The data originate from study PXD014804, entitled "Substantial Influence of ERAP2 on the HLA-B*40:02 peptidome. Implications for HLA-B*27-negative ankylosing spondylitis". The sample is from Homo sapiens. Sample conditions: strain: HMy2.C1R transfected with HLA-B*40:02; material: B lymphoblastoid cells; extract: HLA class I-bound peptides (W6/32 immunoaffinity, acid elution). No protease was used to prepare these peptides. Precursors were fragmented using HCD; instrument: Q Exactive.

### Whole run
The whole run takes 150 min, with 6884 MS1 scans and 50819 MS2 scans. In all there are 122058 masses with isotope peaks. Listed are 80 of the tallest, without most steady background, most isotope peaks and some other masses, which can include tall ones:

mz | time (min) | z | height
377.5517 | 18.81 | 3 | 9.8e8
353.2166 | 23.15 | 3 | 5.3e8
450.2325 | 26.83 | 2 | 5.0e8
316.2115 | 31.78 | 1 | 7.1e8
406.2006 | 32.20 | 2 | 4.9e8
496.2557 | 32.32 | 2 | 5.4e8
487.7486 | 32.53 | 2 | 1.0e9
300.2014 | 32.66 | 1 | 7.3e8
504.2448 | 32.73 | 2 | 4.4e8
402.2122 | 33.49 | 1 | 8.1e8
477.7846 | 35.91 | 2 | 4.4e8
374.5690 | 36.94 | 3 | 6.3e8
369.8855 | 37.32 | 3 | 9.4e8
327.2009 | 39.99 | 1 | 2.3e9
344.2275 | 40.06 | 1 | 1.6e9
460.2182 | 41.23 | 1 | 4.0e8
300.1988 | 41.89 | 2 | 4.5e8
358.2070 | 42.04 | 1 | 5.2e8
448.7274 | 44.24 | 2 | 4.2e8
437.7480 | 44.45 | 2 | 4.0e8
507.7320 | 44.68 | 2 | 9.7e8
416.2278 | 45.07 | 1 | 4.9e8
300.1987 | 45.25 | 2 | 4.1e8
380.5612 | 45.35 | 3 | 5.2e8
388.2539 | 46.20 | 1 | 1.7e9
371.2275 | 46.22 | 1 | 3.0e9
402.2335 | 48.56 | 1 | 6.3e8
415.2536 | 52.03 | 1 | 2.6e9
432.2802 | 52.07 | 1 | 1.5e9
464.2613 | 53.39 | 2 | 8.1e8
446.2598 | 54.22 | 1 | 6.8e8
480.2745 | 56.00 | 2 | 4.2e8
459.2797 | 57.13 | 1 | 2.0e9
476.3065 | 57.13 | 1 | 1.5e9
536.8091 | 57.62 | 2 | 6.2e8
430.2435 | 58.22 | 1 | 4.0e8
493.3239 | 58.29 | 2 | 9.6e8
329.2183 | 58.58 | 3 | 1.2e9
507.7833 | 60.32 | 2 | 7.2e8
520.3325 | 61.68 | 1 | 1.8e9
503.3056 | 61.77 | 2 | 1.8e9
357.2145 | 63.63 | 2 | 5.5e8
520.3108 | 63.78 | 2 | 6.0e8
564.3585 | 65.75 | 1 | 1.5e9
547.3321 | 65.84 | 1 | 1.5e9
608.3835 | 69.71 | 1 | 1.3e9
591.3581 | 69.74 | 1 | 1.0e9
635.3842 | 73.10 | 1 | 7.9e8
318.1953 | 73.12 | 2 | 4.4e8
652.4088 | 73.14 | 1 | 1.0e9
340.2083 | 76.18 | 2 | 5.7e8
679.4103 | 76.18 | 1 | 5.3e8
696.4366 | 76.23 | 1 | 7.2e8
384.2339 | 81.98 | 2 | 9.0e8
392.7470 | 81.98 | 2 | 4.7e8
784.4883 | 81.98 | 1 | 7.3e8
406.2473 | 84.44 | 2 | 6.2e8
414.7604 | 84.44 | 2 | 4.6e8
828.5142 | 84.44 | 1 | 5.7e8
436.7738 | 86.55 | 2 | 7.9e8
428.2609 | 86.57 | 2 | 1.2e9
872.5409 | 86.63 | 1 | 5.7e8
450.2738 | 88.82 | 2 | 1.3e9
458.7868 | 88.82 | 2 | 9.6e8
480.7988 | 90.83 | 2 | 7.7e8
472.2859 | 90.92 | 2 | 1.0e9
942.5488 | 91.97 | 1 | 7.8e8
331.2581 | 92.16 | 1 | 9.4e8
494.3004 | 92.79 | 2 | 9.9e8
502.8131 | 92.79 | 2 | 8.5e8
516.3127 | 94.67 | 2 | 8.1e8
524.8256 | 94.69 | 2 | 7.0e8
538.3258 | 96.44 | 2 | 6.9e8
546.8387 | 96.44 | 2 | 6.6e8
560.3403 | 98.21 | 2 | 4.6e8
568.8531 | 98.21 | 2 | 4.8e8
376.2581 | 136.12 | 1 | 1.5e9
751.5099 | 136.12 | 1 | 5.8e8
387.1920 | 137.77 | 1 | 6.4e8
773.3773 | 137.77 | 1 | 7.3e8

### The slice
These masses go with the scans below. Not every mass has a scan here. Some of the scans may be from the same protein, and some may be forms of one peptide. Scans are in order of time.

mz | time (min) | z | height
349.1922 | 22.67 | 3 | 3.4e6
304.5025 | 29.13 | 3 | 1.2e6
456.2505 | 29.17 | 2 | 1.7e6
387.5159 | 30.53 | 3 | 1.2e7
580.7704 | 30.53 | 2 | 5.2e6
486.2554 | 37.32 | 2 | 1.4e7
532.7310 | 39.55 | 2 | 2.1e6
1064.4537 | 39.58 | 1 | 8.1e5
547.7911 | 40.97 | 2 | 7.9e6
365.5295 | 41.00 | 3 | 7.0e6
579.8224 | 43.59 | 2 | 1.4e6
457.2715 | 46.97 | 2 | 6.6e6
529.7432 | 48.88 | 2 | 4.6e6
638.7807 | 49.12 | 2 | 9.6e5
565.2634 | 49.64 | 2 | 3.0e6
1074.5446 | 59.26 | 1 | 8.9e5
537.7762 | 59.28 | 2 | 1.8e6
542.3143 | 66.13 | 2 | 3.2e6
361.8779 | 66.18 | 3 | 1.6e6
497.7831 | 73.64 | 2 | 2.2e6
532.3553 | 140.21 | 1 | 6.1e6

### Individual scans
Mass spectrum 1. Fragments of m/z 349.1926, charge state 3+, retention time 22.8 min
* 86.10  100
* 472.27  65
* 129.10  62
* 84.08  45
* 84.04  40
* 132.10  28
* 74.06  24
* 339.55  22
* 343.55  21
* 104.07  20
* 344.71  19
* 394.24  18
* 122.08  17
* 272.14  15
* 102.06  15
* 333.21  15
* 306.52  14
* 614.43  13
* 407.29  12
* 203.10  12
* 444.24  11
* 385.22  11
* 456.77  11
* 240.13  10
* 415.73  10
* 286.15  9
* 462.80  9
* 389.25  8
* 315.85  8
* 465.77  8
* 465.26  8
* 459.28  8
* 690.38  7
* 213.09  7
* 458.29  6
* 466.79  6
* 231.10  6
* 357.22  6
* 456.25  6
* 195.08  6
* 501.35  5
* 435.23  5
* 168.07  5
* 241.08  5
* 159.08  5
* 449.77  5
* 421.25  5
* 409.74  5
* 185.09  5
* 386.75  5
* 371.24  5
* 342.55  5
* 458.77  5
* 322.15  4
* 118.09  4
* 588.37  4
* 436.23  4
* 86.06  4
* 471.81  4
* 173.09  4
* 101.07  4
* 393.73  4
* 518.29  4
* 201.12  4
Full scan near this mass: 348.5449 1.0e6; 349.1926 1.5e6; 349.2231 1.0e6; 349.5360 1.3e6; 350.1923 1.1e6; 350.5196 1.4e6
Assigned peaks: L/I immonium 86.10, K-NH3 immonium 84.08, E-H2O immonium 84.04, y1 132.10, y6²⁺ 344.71, y7²⁺ 394.24, a1 102.06, a2 231.10, b2-H2O 241.08, y8²⁺ 458.77, y2-H2O 201.12
Match: EEVAKRNSL (prob. 0.98)
Protein: Cytochrome b5 type B (CYB5B, O43169)

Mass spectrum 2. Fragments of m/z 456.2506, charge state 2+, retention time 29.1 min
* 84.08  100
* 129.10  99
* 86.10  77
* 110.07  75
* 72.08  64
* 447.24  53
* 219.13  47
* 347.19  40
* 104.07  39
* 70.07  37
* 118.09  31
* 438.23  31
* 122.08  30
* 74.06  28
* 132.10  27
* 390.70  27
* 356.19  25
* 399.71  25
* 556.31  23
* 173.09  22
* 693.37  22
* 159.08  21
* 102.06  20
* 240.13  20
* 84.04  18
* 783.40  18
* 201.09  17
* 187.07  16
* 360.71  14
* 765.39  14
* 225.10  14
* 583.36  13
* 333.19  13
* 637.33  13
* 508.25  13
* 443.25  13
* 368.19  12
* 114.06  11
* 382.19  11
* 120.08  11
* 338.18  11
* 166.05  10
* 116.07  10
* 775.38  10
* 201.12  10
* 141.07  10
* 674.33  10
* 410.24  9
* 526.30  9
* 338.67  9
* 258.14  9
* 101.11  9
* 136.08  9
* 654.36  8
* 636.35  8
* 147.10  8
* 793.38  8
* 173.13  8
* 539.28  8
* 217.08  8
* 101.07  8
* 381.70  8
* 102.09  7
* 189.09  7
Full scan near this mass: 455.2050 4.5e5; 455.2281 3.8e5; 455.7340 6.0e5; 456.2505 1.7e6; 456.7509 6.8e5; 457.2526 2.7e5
Assigned peaks: K-NH3 immonium 84.08, L/I immonium 86.10, H immonium 110.07, parent-H2O²⁺ 447.24, y2 219.13, b6²⁺ 347.19, y1 132.10, b7²⁺ 390.70, y3 356.19, b5 556.31, b6 693.37, E immonium 102.06, b2-H2O 240.13, E-H2O immonium 84.04, y7 783.40, y7-H2O 765.39, HS internal 225.10, y6-NH3 637.33, b3-H2O 368.19, b7-NH3²⁺ 382.19, y3-H2O 338.18, y2-H2O 201.12, y5 526.30, b6-NH3²⁺ 338.67, b2 258.14, a1 101.11, y6 654.36, y6-H2O 636.35, b5-NH3 539.28, Q immonium 101.07, b7-H2O²⁺ 381.70
Match: KEQGIHSL (prob. 0.99)
Protein: Mitochondrial disaggregase (CLPB, Q9H078)

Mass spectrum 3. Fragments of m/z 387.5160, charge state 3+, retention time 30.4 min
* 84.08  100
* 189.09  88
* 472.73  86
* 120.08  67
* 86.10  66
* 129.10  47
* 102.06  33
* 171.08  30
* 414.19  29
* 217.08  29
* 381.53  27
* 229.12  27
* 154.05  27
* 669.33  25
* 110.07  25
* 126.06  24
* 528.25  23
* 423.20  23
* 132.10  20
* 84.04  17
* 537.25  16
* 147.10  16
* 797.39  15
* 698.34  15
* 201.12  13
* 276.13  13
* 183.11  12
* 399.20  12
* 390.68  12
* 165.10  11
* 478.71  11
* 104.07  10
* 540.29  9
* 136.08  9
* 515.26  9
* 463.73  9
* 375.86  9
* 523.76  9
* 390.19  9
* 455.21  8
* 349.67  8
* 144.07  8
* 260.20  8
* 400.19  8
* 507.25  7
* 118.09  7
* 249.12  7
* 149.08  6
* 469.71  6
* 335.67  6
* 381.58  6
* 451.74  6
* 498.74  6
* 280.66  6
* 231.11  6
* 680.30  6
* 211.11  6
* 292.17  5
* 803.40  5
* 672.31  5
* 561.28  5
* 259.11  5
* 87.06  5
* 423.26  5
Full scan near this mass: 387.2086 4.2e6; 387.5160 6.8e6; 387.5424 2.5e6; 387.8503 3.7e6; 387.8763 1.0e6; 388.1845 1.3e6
Assigned peaks: a2 189.09, y7²⁺ 472.73, F immonium 120.08, E immonium 102.06, b2 217.08, y2-H2O 229.12, y5 669.33, H immonium 110.07, y8-H2O²⁺ 528.25, E-H2O immonium 84.04, y8²⁺ 537.25, y6 797.39, y6²⁺ 399.20, y6-NH3²⁺ 390.68, y4 540.29, y7-H2O²⁺ 463.73, y6-H2O²⁺ 390.19, y1 118.09, FQER internal 561.28
Match: SEFQERHEV (prob. 0.99)
Protein: Mitochondrial disaggregase (CLPB, Q9H078)

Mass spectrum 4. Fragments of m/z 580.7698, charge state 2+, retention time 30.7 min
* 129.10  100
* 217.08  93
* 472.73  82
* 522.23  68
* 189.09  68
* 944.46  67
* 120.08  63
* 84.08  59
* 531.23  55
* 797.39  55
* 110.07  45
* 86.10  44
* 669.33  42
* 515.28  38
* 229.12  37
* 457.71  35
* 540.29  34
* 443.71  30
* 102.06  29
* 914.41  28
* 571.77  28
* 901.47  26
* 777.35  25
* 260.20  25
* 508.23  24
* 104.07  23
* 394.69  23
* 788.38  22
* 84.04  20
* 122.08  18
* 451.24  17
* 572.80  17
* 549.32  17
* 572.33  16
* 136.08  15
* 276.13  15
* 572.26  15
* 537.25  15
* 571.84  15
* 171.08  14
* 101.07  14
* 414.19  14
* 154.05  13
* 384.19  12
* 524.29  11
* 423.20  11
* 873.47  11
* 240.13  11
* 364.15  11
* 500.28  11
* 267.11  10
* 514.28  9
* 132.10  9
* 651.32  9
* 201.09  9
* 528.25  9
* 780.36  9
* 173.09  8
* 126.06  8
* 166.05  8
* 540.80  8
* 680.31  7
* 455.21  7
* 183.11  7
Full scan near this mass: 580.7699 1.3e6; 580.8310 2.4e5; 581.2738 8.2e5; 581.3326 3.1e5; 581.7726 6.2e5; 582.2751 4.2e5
The same neutral mass as scan 3, at another charge and at about the same time. Recurring here: that scan's b2, y4, y5, y6, y7²⁺ and y8²⁺.
Assigned peaks: b2 217.08, y7²⁺ 472.73, b8²⁺ 522.23, a2 189.09, y7 944.46, F immonium 120.08, y6 797.39, H immonium 110.07, y5 669.33, y2-H2O 229.12, b7²⁺ 457.71, y4 540.29, E immonium 102.06, b7 914.41, parent-H2O²⁺ 571.77, b6 777.35, E-H2O immonium 84.04, FQ internal 276.13, parent-NH3²⁺ 572.26, y8²⁺ 537.25, Q immonium 101.07, y3 384.19, b3 364.15, HE internal 267.11, y5-H2O 651.32, y8-H2O²⁺ 528.25, y6-NH3 780.36
Match: SEFQERHEV (prob. 0.99)
Protein: Mitochondrial disaggregase (CLPB, Q9H078)

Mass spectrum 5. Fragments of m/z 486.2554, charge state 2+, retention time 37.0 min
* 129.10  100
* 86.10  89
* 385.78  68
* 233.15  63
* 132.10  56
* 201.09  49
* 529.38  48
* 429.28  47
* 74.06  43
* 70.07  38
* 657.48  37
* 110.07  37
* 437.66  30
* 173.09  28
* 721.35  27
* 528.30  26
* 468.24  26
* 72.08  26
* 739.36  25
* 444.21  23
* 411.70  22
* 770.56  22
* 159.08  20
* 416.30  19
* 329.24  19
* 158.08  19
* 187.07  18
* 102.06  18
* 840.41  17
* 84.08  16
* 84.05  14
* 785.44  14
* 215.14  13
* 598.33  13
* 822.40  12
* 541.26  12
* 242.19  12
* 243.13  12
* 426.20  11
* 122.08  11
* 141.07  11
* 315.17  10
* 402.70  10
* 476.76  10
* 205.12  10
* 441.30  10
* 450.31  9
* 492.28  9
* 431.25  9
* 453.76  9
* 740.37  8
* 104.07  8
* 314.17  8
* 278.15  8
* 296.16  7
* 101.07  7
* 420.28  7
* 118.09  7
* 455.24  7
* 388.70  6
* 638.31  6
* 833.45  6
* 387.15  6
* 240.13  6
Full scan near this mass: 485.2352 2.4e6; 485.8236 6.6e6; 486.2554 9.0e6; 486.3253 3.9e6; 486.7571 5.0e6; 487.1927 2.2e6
Assigned peaks: L/I immonium 86.10, y2 233.15, y1 132.10, T immonium 74.06, P immonium 70.07, b7-H2O 721.35, y5 528.30, b7 739.36, b4 444.21, b8-H2O²⁺ 411.70, a2 159.08, b2 187.07, E immonium 102.06, b8 840.41, K-NH3 immonium 84.08, E-H2O immonium 84.05, y7 785.44, y2-H2O 215.14, b8-H2O 822.40, b5 541.26, b4-H2O 426.20, b3 315.17, y4 431.25, PPT-H2O internal 278.15, PPT internal 296.16, b6 638.31
Match: GEKEPPTTL (prob. 0.98)
Protein: N-alpha-acetyltransferase 16, NatA auxiliary subunit (NAA16, Q6N069)
Likely co-fragmented peptide: AELKIKRL [z=2] - b2 201.09, b3 314.17, y3 416.30, y4 529.38, y5 657.48, y6 770.56

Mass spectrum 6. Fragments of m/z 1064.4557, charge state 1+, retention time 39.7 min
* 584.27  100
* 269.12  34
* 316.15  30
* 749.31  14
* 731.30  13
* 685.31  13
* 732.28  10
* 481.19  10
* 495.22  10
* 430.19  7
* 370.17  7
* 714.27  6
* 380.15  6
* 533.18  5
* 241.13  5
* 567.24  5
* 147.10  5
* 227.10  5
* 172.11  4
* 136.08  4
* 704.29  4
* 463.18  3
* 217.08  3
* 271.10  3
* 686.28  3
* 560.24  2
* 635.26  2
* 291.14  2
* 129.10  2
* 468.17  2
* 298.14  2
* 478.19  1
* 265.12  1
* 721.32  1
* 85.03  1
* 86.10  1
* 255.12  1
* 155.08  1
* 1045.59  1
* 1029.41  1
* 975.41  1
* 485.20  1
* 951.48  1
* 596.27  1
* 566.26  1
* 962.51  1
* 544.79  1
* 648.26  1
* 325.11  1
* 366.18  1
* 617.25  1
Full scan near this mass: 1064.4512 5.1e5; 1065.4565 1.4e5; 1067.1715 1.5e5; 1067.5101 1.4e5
Assigned peaks: y6 584.27, PGN internal 269.12, y3 316.15, b7 749.31, b7-H2O 731.30, y7 685.31, b7-NH3 732.28, b4 481.19, PGNPE internal 495.22, y4 430.19, TPGN internal 370.17, b3 380.15, y6-NH3 567.24, PE internal 227.10, Y immonium 136.08, b2 217.08, b5-H2O 560.24, y3-H2O 298.14, YT internal 265.12, a7 721.32, PG internal 155.08, b9 975.41, y6-H2O 566.26, PGNP internal 366.18
Match: SEYTPGNPEA (prob. 0.99)
Protein: Probable RNA polymerase II nuclear localization protein SLC7A6OS (SLC7A6OS, Q96CW6)

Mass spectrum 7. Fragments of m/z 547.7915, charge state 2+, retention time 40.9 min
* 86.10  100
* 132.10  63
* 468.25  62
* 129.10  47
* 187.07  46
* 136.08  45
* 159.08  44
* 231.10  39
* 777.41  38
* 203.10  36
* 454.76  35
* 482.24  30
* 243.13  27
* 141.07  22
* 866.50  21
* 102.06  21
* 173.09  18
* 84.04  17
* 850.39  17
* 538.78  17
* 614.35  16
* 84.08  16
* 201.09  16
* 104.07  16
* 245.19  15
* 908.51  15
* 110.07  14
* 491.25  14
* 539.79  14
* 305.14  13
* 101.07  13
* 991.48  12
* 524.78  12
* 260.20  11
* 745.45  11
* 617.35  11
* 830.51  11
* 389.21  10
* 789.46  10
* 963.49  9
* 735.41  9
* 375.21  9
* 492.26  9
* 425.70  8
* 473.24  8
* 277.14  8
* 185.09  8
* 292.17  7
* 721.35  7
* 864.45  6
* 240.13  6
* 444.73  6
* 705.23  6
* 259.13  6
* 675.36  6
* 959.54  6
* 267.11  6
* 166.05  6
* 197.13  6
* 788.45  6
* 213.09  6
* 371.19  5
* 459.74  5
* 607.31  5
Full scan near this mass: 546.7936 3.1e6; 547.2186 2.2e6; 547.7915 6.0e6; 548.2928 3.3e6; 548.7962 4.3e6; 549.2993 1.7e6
Assigned peaks: L/I immonium 86.10, y1 132.10, b2 187.07, Y immonium 136.08, a2 159.08, y7²⁺ 454.76, b8²⁺ 482.24, EL internal 243.13, E immonium 102.06, E-H2O immonium 84.04, b7 850.39, K-NH3 immonium 84.08, y2 245.19, y7 908.51, y6 745.45, y5 617.35, b8 963.49, b7²⁺ 425.70, b8-H2O²⁺ 473.24, YK internal 292.17, b6 721.35
Match: GEYKKDELL (prob. 0.99)
Protein: Poly [ADP-ribose] polymerase tankyrase-2 (TNKS2, Q9H2K2) (or a close relative)

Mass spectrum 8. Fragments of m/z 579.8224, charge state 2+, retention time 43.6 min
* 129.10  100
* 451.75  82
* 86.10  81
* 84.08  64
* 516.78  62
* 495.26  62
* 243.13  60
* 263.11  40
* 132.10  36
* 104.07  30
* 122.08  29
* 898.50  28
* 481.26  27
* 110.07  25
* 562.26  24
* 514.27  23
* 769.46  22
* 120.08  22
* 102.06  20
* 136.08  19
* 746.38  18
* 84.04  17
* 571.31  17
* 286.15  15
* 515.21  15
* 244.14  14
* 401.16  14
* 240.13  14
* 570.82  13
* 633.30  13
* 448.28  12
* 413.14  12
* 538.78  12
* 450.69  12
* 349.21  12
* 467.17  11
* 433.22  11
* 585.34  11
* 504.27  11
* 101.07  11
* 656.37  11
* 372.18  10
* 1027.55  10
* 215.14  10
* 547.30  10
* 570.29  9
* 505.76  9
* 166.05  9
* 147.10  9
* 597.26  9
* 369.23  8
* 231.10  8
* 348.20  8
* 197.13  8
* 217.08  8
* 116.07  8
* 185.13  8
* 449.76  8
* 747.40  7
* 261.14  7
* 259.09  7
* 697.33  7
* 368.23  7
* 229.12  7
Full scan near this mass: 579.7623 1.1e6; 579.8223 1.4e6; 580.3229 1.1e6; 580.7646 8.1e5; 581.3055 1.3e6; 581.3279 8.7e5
Assigned peaks: L/I immonium 86.10, K-NH3 immonium 84.08, y2-H2O 243.13, y1 132.10, b8 898.50, b9²⁺ 514.27, b7 769.46, E immonium 102.06, E-H2O immonium 84.04, parent-NH3²⁺ 571.31, b2-H2O 240.13, parent-H2O²⁺ 570.82, b5 585.34, Q immonium 101.07, b6 656.37, y3-H2O 372.18, b9 1027.55, b9-NH3²⁺ 505.76, b8²⁺ 449.76, y2 261.14, b3-H2O 368.23
Match: KEKAQALEEL (prob. 0.99)
Protein: Proliferation marker protein Ki-67 (MKI67, P46013)

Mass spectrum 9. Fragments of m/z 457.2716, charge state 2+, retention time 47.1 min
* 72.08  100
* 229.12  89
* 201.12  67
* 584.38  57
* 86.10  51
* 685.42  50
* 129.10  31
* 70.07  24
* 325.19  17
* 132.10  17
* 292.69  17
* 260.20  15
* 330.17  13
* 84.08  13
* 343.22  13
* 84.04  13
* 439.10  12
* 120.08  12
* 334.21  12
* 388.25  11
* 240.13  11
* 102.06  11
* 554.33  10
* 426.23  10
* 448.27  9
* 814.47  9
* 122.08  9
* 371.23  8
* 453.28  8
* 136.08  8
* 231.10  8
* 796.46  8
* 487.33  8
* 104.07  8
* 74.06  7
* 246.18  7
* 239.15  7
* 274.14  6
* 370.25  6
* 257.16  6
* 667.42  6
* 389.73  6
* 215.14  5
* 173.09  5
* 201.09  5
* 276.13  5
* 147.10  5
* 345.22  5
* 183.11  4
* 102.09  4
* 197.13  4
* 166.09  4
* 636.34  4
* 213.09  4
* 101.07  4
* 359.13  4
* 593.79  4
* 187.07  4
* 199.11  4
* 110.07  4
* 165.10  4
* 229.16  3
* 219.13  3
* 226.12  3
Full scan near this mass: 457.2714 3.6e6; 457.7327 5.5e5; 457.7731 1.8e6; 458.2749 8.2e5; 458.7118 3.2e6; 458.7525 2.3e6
Assigned peaks: V immonium 72.08, b2 229.12, a2 201.12, y5 584.38, L/I immonium 86.10, y6 685.42, P immonium 70.07, PVQ internal 325.19, y1 132.10, y5²⁺ 292.69, y2 260.20, b3 330.17, K-NH3 immonium 84.08, y6²⁺ 343.22, E-H2O immonium 84.04, y6-H2O²⁺ 334.21, y3 388.25, E immonium 102.06, TPVQ internal 426.23, parent-H2O²⁺ 448.27, y7 814.47, y3-NH3 371.23, PVQK internal 453.28, ET internal 231.10, y7-H2O 796.46, y4 487.33, T immonium 74.06, y3-H2O 370.25, QK internal 257.16, y6-H2O 667.42, PV internal 197.13, b6-H2O 636.34, ET-H2O internal 213.09, Q immonium 101.07, TP internal 199.11
Match: VETPVQKL (prob. 0.99)
Protein: Proliferation marker protein Ki-67 (MKI67, P46013)

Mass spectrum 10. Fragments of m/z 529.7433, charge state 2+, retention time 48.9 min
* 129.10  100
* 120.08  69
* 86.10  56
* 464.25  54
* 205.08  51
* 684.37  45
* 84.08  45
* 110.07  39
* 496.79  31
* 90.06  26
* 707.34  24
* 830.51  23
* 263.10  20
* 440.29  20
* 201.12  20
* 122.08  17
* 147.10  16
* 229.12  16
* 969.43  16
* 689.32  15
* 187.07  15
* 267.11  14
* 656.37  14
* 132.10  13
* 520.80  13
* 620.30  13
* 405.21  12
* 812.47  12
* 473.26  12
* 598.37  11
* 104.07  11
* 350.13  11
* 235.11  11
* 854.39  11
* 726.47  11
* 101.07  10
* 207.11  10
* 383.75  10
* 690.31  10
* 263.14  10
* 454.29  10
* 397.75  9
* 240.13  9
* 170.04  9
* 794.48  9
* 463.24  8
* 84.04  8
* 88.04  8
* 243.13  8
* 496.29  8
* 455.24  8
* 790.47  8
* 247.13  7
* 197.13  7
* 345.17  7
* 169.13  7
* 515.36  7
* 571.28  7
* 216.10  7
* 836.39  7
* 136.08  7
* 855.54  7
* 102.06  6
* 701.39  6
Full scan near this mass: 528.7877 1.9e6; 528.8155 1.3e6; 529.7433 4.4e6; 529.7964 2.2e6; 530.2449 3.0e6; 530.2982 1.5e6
Assigned peaks: F immonium 120.08, y2 205.08, K-NH3 immonium 84.08, y1 90.06, b6 707.34, b8 969.43, b6-H2O 689.32, y2-H2O 187.07, b5 620.30, b3 405.21, SFD internal 350.13, b7 854.39, Q immonium 101.07, b6-NH3 690.31, b2-H2O 240.13, E-H2O immonium 84.04, D immonium 88.04, b6-H2O²⁺ 345.17, b7-H2O 836.39, E immonium 102.06
Match: KEFSQSFDA (prob. 0.99)
Protein: Ubiquitin carboxyl-terminal hydrolase isozyme L5 (UCHL5, Q9Y5K5)

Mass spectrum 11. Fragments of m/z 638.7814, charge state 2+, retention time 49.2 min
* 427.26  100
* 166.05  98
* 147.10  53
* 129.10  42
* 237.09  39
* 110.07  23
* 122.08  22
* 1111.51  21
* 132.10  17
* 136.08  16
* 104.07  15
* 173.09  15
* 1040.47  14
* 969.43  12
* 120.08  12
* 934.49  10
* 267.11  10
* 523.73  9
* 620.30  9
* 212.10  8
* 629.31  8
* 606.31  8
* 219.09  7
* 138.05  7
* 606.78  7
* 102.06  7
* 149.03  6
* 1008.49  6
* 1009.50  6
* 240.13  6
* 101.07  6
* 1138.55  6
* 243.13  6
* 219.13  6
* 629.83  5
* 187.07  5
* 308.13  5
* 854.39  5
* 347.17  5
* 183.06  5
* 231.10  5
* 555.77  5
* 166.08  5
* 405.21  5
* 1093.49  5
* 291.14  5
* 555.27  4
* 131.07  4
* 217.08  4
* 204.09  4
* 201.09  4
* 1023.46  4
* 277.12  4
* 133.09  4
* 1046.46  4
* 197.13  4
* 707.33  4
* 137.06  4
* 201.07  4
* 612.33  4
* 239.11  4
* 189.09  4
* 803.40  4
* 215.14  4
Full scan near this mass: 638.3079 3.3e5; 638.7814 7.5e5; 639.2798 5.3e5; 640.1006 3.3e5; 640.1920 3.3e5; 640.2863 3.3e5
Relative to scan 10, the neutral mass is about 218.08 Da heavier. Shared peaks include that scan's b3, b5 and b8. Moved by the same mass: scan 10's y1 to 308.13 (y3 here).
Assigned peaks: y1 166.05, y2 237.09, b10 1111.51, y2-CH4SO 173.09, b9 1040.47, b8 969.43, F immonium 120.08, b5 620.30, parent-CH4SO²⁺ 606.78, E immonium 102.06, b2-H2O 240.13, Q immonium 101.07, y3 308.13, b3 405.21, b10-H2O 1093.49
Match: KEFSQSFDAAM[Oxidation] (prob. 0.99)
Protein: Ubiquitin carboxyl-terminal hydrolase isozyme L5 (UCHL5, Q9Y5K5)

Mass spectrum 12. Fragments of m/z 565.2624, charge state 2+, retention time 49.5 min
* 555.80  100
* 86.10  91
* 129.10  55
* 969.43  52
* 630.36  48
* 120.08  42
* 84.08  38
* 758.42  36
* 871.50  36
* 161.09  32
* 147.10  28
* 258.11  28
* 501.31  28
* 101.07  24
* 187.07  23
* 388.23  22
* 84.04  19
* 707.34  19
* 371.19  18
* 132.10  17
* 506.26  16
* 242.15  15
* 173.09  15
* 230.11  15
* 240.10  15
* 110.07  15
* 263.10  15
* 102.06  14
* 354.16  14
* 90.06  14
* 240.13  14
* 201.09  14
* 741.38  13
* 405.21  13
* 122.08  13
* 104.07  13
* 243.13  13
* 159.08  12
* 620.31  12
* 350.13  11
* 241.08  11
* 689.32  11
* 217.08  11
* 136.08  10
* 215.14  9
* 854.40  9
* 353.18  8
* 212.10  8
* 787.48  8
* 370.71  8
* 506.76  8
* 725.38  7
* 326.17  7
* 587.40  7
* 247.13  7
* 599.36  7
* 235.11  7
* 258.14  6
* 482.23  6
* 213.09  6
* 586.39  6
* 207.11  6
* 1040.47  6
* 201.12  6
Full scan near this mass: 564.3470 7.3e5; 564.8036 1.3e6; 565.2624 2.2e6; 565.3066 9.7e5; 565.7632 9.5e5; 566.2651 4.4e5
Against scan 10, the neutral mass is about 71.04 Da heavier. Recurring here: that scan's b3, b5, b6, b7, b8 and y1.
Assigned peaks: b8 969.43, F immonium 120.08, K-NH3 immonium 84.08, y2 161.09, y3-H2O 258.11, Q immonium 101.07, E-H2O immonium 84.04, b6 707.34, E immonium 102.06, y1 90.06, b2-H2O 240.13, b3 405.21, b5 620.31, SFD internal 350.13, b6-H2O 689.32, b7 854.40, b2 258.14, b9 1040.47
Match: KEFSQSFDAA (prob. 0.99)
Protein: Ubiquitin carboxyl-terminal hydrolase isozyme L5 (UCHL5, Q9Y5K5)

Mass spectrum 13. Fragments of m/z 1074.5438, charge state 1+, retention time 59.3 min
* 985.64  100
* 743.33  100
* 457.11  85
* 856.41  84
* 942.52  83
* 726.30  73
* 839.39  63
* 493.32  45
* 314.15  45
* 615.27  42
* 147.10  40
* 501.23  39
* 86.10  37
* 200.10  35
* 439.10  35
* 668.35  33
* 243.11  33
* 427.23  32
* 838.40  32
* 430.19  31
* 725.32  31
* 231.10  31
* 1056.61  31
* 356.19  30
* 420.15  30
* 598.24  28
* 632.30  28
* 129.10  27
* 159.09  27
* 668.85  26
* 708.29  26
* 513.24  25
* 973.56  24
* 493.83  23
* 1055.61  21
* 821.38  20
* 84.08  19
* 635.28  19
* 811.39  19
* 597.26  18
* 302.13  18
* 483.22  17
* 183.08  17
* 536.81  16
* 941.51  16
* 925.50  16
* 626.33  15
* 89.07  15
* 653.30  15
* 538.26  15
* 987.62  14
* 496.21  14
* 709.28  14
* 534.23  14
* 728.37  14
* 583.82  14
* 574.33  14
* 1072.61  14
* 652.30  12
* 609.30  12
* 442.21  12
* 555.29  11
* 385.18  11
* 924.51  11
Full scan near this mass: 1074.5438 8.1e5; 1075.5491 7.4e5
Assigned peaks: b7 743.33, b8 856.41, b7-NH3 726.30, b8-NH3 839.39, QAN internal 314.15, b6 615.27, b5 501.23, L/I immonium 86.10, ANQI internal 427.23, b8-H2O 838.40, b4 430.19, b7-H2O 725.32, b2 231.10, NQI internal 356.19, b6-NH3 598.24, b6-H2O 597.26, b3 302.13, b5-H2O 483.22, QANQ internal 442.21, AQAN internal 385.18
Match: TEAQANQISL (prob. 0.99)
Protein: COMM domain-containing protein 9 (COMMD9, Q9P000)

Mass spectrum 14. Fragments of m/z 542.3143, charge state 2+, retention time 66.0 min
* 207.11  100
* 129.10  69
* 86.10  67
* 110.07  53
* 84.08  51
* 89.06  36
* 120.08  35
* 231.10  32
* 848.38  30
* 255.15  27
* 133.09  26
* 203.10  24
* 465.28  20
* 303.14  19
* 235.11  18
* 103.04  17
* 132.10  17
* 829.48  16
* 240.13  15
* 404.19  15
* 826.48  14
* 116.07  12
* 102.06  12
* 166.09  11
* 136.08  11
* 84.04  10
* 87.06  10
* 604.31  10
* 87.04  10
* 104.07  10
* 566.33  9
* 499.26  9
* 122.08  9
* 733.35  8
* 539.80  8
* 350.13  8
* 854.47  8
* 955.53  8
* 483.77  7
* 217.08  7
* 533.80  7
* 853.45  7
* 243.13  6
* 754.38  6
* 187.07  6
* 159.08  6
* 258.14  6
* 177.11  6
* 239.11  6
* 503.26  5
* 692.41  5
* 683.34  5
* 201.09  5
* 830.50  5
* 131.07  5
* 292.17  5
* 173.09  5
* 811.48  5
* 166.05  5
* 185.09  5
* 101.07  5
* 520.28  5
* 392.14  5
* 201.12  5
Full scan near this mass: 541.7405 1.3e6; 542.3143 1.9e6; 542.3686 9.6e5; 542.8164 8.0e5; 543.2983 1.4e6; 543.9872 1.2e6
Assigned peaks: L/I immonium 86.10, H immonium 110.07, K-NH3 immonium 84.08, F immonium 120.08, y2 255.15, y4 465.28, b7 829.48, b2-H2O 240.13, y7 826.48, E immonium 102.06, E-H2O immonium 84.04, y5 566.33, y8 955.53, b8²⁺ 483.77, parent-NH3²⁺ 533.80, b2 258.14
Match: KEFLTPLHV (prob. 0.99)
Protein: Poly [ADP-ribose] polymerase tankyrase-2 (TNKS2, Q9H2K2)

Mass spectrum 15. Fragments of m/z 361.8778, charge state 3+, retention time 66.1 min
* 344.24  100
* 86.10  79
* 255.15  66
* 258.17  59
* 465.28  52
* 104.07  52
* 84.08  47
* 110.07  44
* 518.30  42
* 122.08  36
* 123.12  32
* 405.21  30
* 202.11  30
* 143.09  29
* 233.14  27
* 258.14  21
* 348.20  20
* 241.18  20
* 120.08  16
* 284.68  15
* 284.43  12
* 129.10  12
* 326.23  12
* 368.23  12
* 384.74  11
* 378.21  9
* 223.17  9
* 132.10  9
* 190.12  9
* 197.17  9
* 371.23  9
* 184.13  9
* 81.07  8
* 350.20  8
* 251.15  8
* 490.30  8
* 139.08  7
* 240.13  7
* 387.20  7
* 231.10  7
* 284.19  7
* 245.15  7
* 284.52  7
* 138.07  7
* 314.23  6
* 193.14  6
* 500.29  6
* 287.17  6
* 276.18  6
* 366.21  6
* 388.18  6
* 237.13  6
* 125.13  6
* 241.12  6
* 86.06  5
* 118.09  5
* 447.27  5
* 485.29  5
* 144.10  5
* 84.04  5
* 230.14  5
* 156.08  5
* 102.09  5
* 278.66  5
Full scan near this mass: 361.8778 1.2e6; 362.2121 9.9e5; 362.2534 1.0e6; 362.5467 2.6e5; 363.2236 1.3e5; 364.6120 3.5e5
The same neutral mass as scan 14, at another charge and at about the same time. Recurring here: that scan's b2, y2 and y4.
Assigned peaks: L/I immonium 86.10, y2 255.15, y4 465.28, K-NH3 immonium 84.08, H immonium 110.07, b4 518.30, b3 405.21, y4²⁺ 233.14, b2 258.14, PLH internal 348.20, F immonium 120.08, y3 368.23, a4 490.30, b2-H2O 240.13, b3-H2O 387.20, b4-H2O 500.29, b3-NH3 388.18, y2-H2O 237.13, b2-NH3 241.12, y1 118.09, y4-H2O 447.27, E-H2O immonium 84.04
Match: KEFLTPLHV (prob. 0.99)
Protein: Poly [ADP-ribose] polymerase tankyrase-2 (TNKS2, Q9H2K2)

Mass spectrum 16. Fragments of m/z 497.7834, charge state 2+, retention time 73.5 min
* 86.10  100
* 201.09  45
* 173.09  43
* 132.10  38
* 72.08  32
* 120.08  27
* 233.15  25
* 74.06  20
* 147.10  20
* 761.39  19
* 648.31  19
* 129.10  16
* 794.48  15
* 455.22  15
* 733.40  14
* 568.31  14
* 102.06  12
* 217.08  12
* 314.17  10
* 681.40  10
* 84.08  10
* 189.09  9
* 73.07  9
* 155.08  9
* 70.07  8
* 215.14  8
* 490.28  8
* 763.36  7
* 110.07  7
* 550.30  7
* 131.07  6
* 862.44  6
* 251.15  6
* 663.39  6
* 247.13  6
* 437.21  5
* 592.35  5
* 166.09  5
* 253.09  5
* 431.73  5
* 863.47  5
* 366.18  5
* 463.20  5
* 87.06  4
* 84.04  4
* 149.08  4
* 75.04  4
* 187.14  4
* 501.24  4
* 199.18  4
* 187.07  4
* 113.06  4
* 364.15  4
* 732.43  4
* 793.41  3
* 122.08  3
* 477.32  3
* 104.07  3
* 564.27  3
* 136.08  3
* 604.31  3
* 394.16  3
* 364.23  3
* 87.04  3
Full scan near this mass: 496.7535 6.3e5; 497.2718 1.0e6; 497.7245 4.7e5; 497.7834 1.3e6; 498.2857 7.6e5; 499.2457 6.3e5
Assigned peaks: L/I immonium 86.10, b2 201.09, a2 173.09, y1 132.10, y7 794.48, y4 455.22, y5 568.31, E immonium 102.06, b3 314.17, y6 681.40, H immonium 110.07, y5-H2O 550.30, LH internal 251.15, y6-H2O 663.39, y4-H2O 437.21, HD internal 253.09, b8 863.47, LHD internal 366.18, E-H2O immonium 84.04, DA internal 187.07, LILH internal 477.32, ILH internal 364.23
Match: AELILHDAL (prob. 0.95)
Protein: Tetratricopeptide repeat protein 19, mitochondrial (TTC19, Q6DKK2)

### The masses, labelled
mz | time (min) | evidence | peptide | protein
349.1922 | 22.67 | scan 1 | EEVAKRNSL | CYB5B
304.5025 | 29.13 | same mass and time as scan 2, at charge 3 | KEQGIHSL | CLPB
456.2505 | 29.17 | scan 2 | KEQGIHSL | CLPB
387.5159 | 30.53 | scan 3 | SEFQERHEV | CLPB
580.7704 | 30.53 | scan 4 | SEFQERHEV | CLPB
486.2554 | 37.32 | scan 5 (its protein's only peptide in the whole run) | GEKEPPTTL | NAA16 (rests on one peptide)
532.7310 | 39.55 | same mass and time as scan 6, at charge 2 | SEYTPGNPEA | SLC7A6OS
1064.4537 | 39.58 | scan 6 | SEYTPGNPEA | SLC7A6OS
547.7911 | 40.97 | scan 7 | GEYKKDELL | TNKS2 (or a close relative)
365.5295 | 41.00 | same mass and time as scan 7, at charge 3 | GEYKKDELL | TNKS2 (or a close relative)
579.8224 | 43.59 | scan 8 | KEKAQALEEL | MKI67
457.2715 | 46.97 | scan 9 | VETPVQKL | MKI67
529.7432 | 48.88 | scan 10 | KEFSQSFDA | UCHL5
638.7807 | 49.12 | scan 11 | KEFSQSFDAAM[Oxidation] | UCHL5
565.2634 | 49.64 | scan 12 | KEFSQSFDAA | UCHL5
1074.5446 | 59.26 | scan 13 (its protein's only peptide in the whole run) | TEAQANQISL | COMMD9 (rests on one peptide)
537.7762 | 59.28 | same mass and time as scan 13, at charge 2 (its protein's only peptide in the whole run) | TEAQANQISL | COMMD9 (rests on one peptide)
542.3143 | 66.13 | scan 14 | KEFLTPLHV | TNKS2
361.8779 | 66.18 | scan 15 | KEFLTPLHV | TNKS2
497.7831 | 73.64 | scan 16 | AELILHDAL | TTC19
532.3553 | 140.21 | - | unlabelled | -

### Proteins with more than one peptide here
- Scans 2, 3 and 4: 2 peptides of Mitochondrial disaggregase (CLPB, Q9H078). These scans cover residues 207-214 and 412-420 of its 707 residues.
- Scans 7, 14 and 15: 2 peptides of Poly [ADP-ribose] polymerase tankyrase-2 (TNKS2, Q9H2K2). These scans cover residues 174-182 and 398-406 of its 1166 residues. 1 of the peptides could also come from a close relative.
- Scans 8 and 9: 2 peptides of Proliferation marker protein Ki-67 (MKI67, P46013). These scans cover residues 1823-1832 and 2404-2411 of its 3256 residues.
- Scans 10, 11 and 12: 3 peptides of Ubiquitin carboxyl-terminal hydrolase isozyme L5 (UCHL5, Q9Y5K5). These scans cover residues 115-125 of its 329 residues.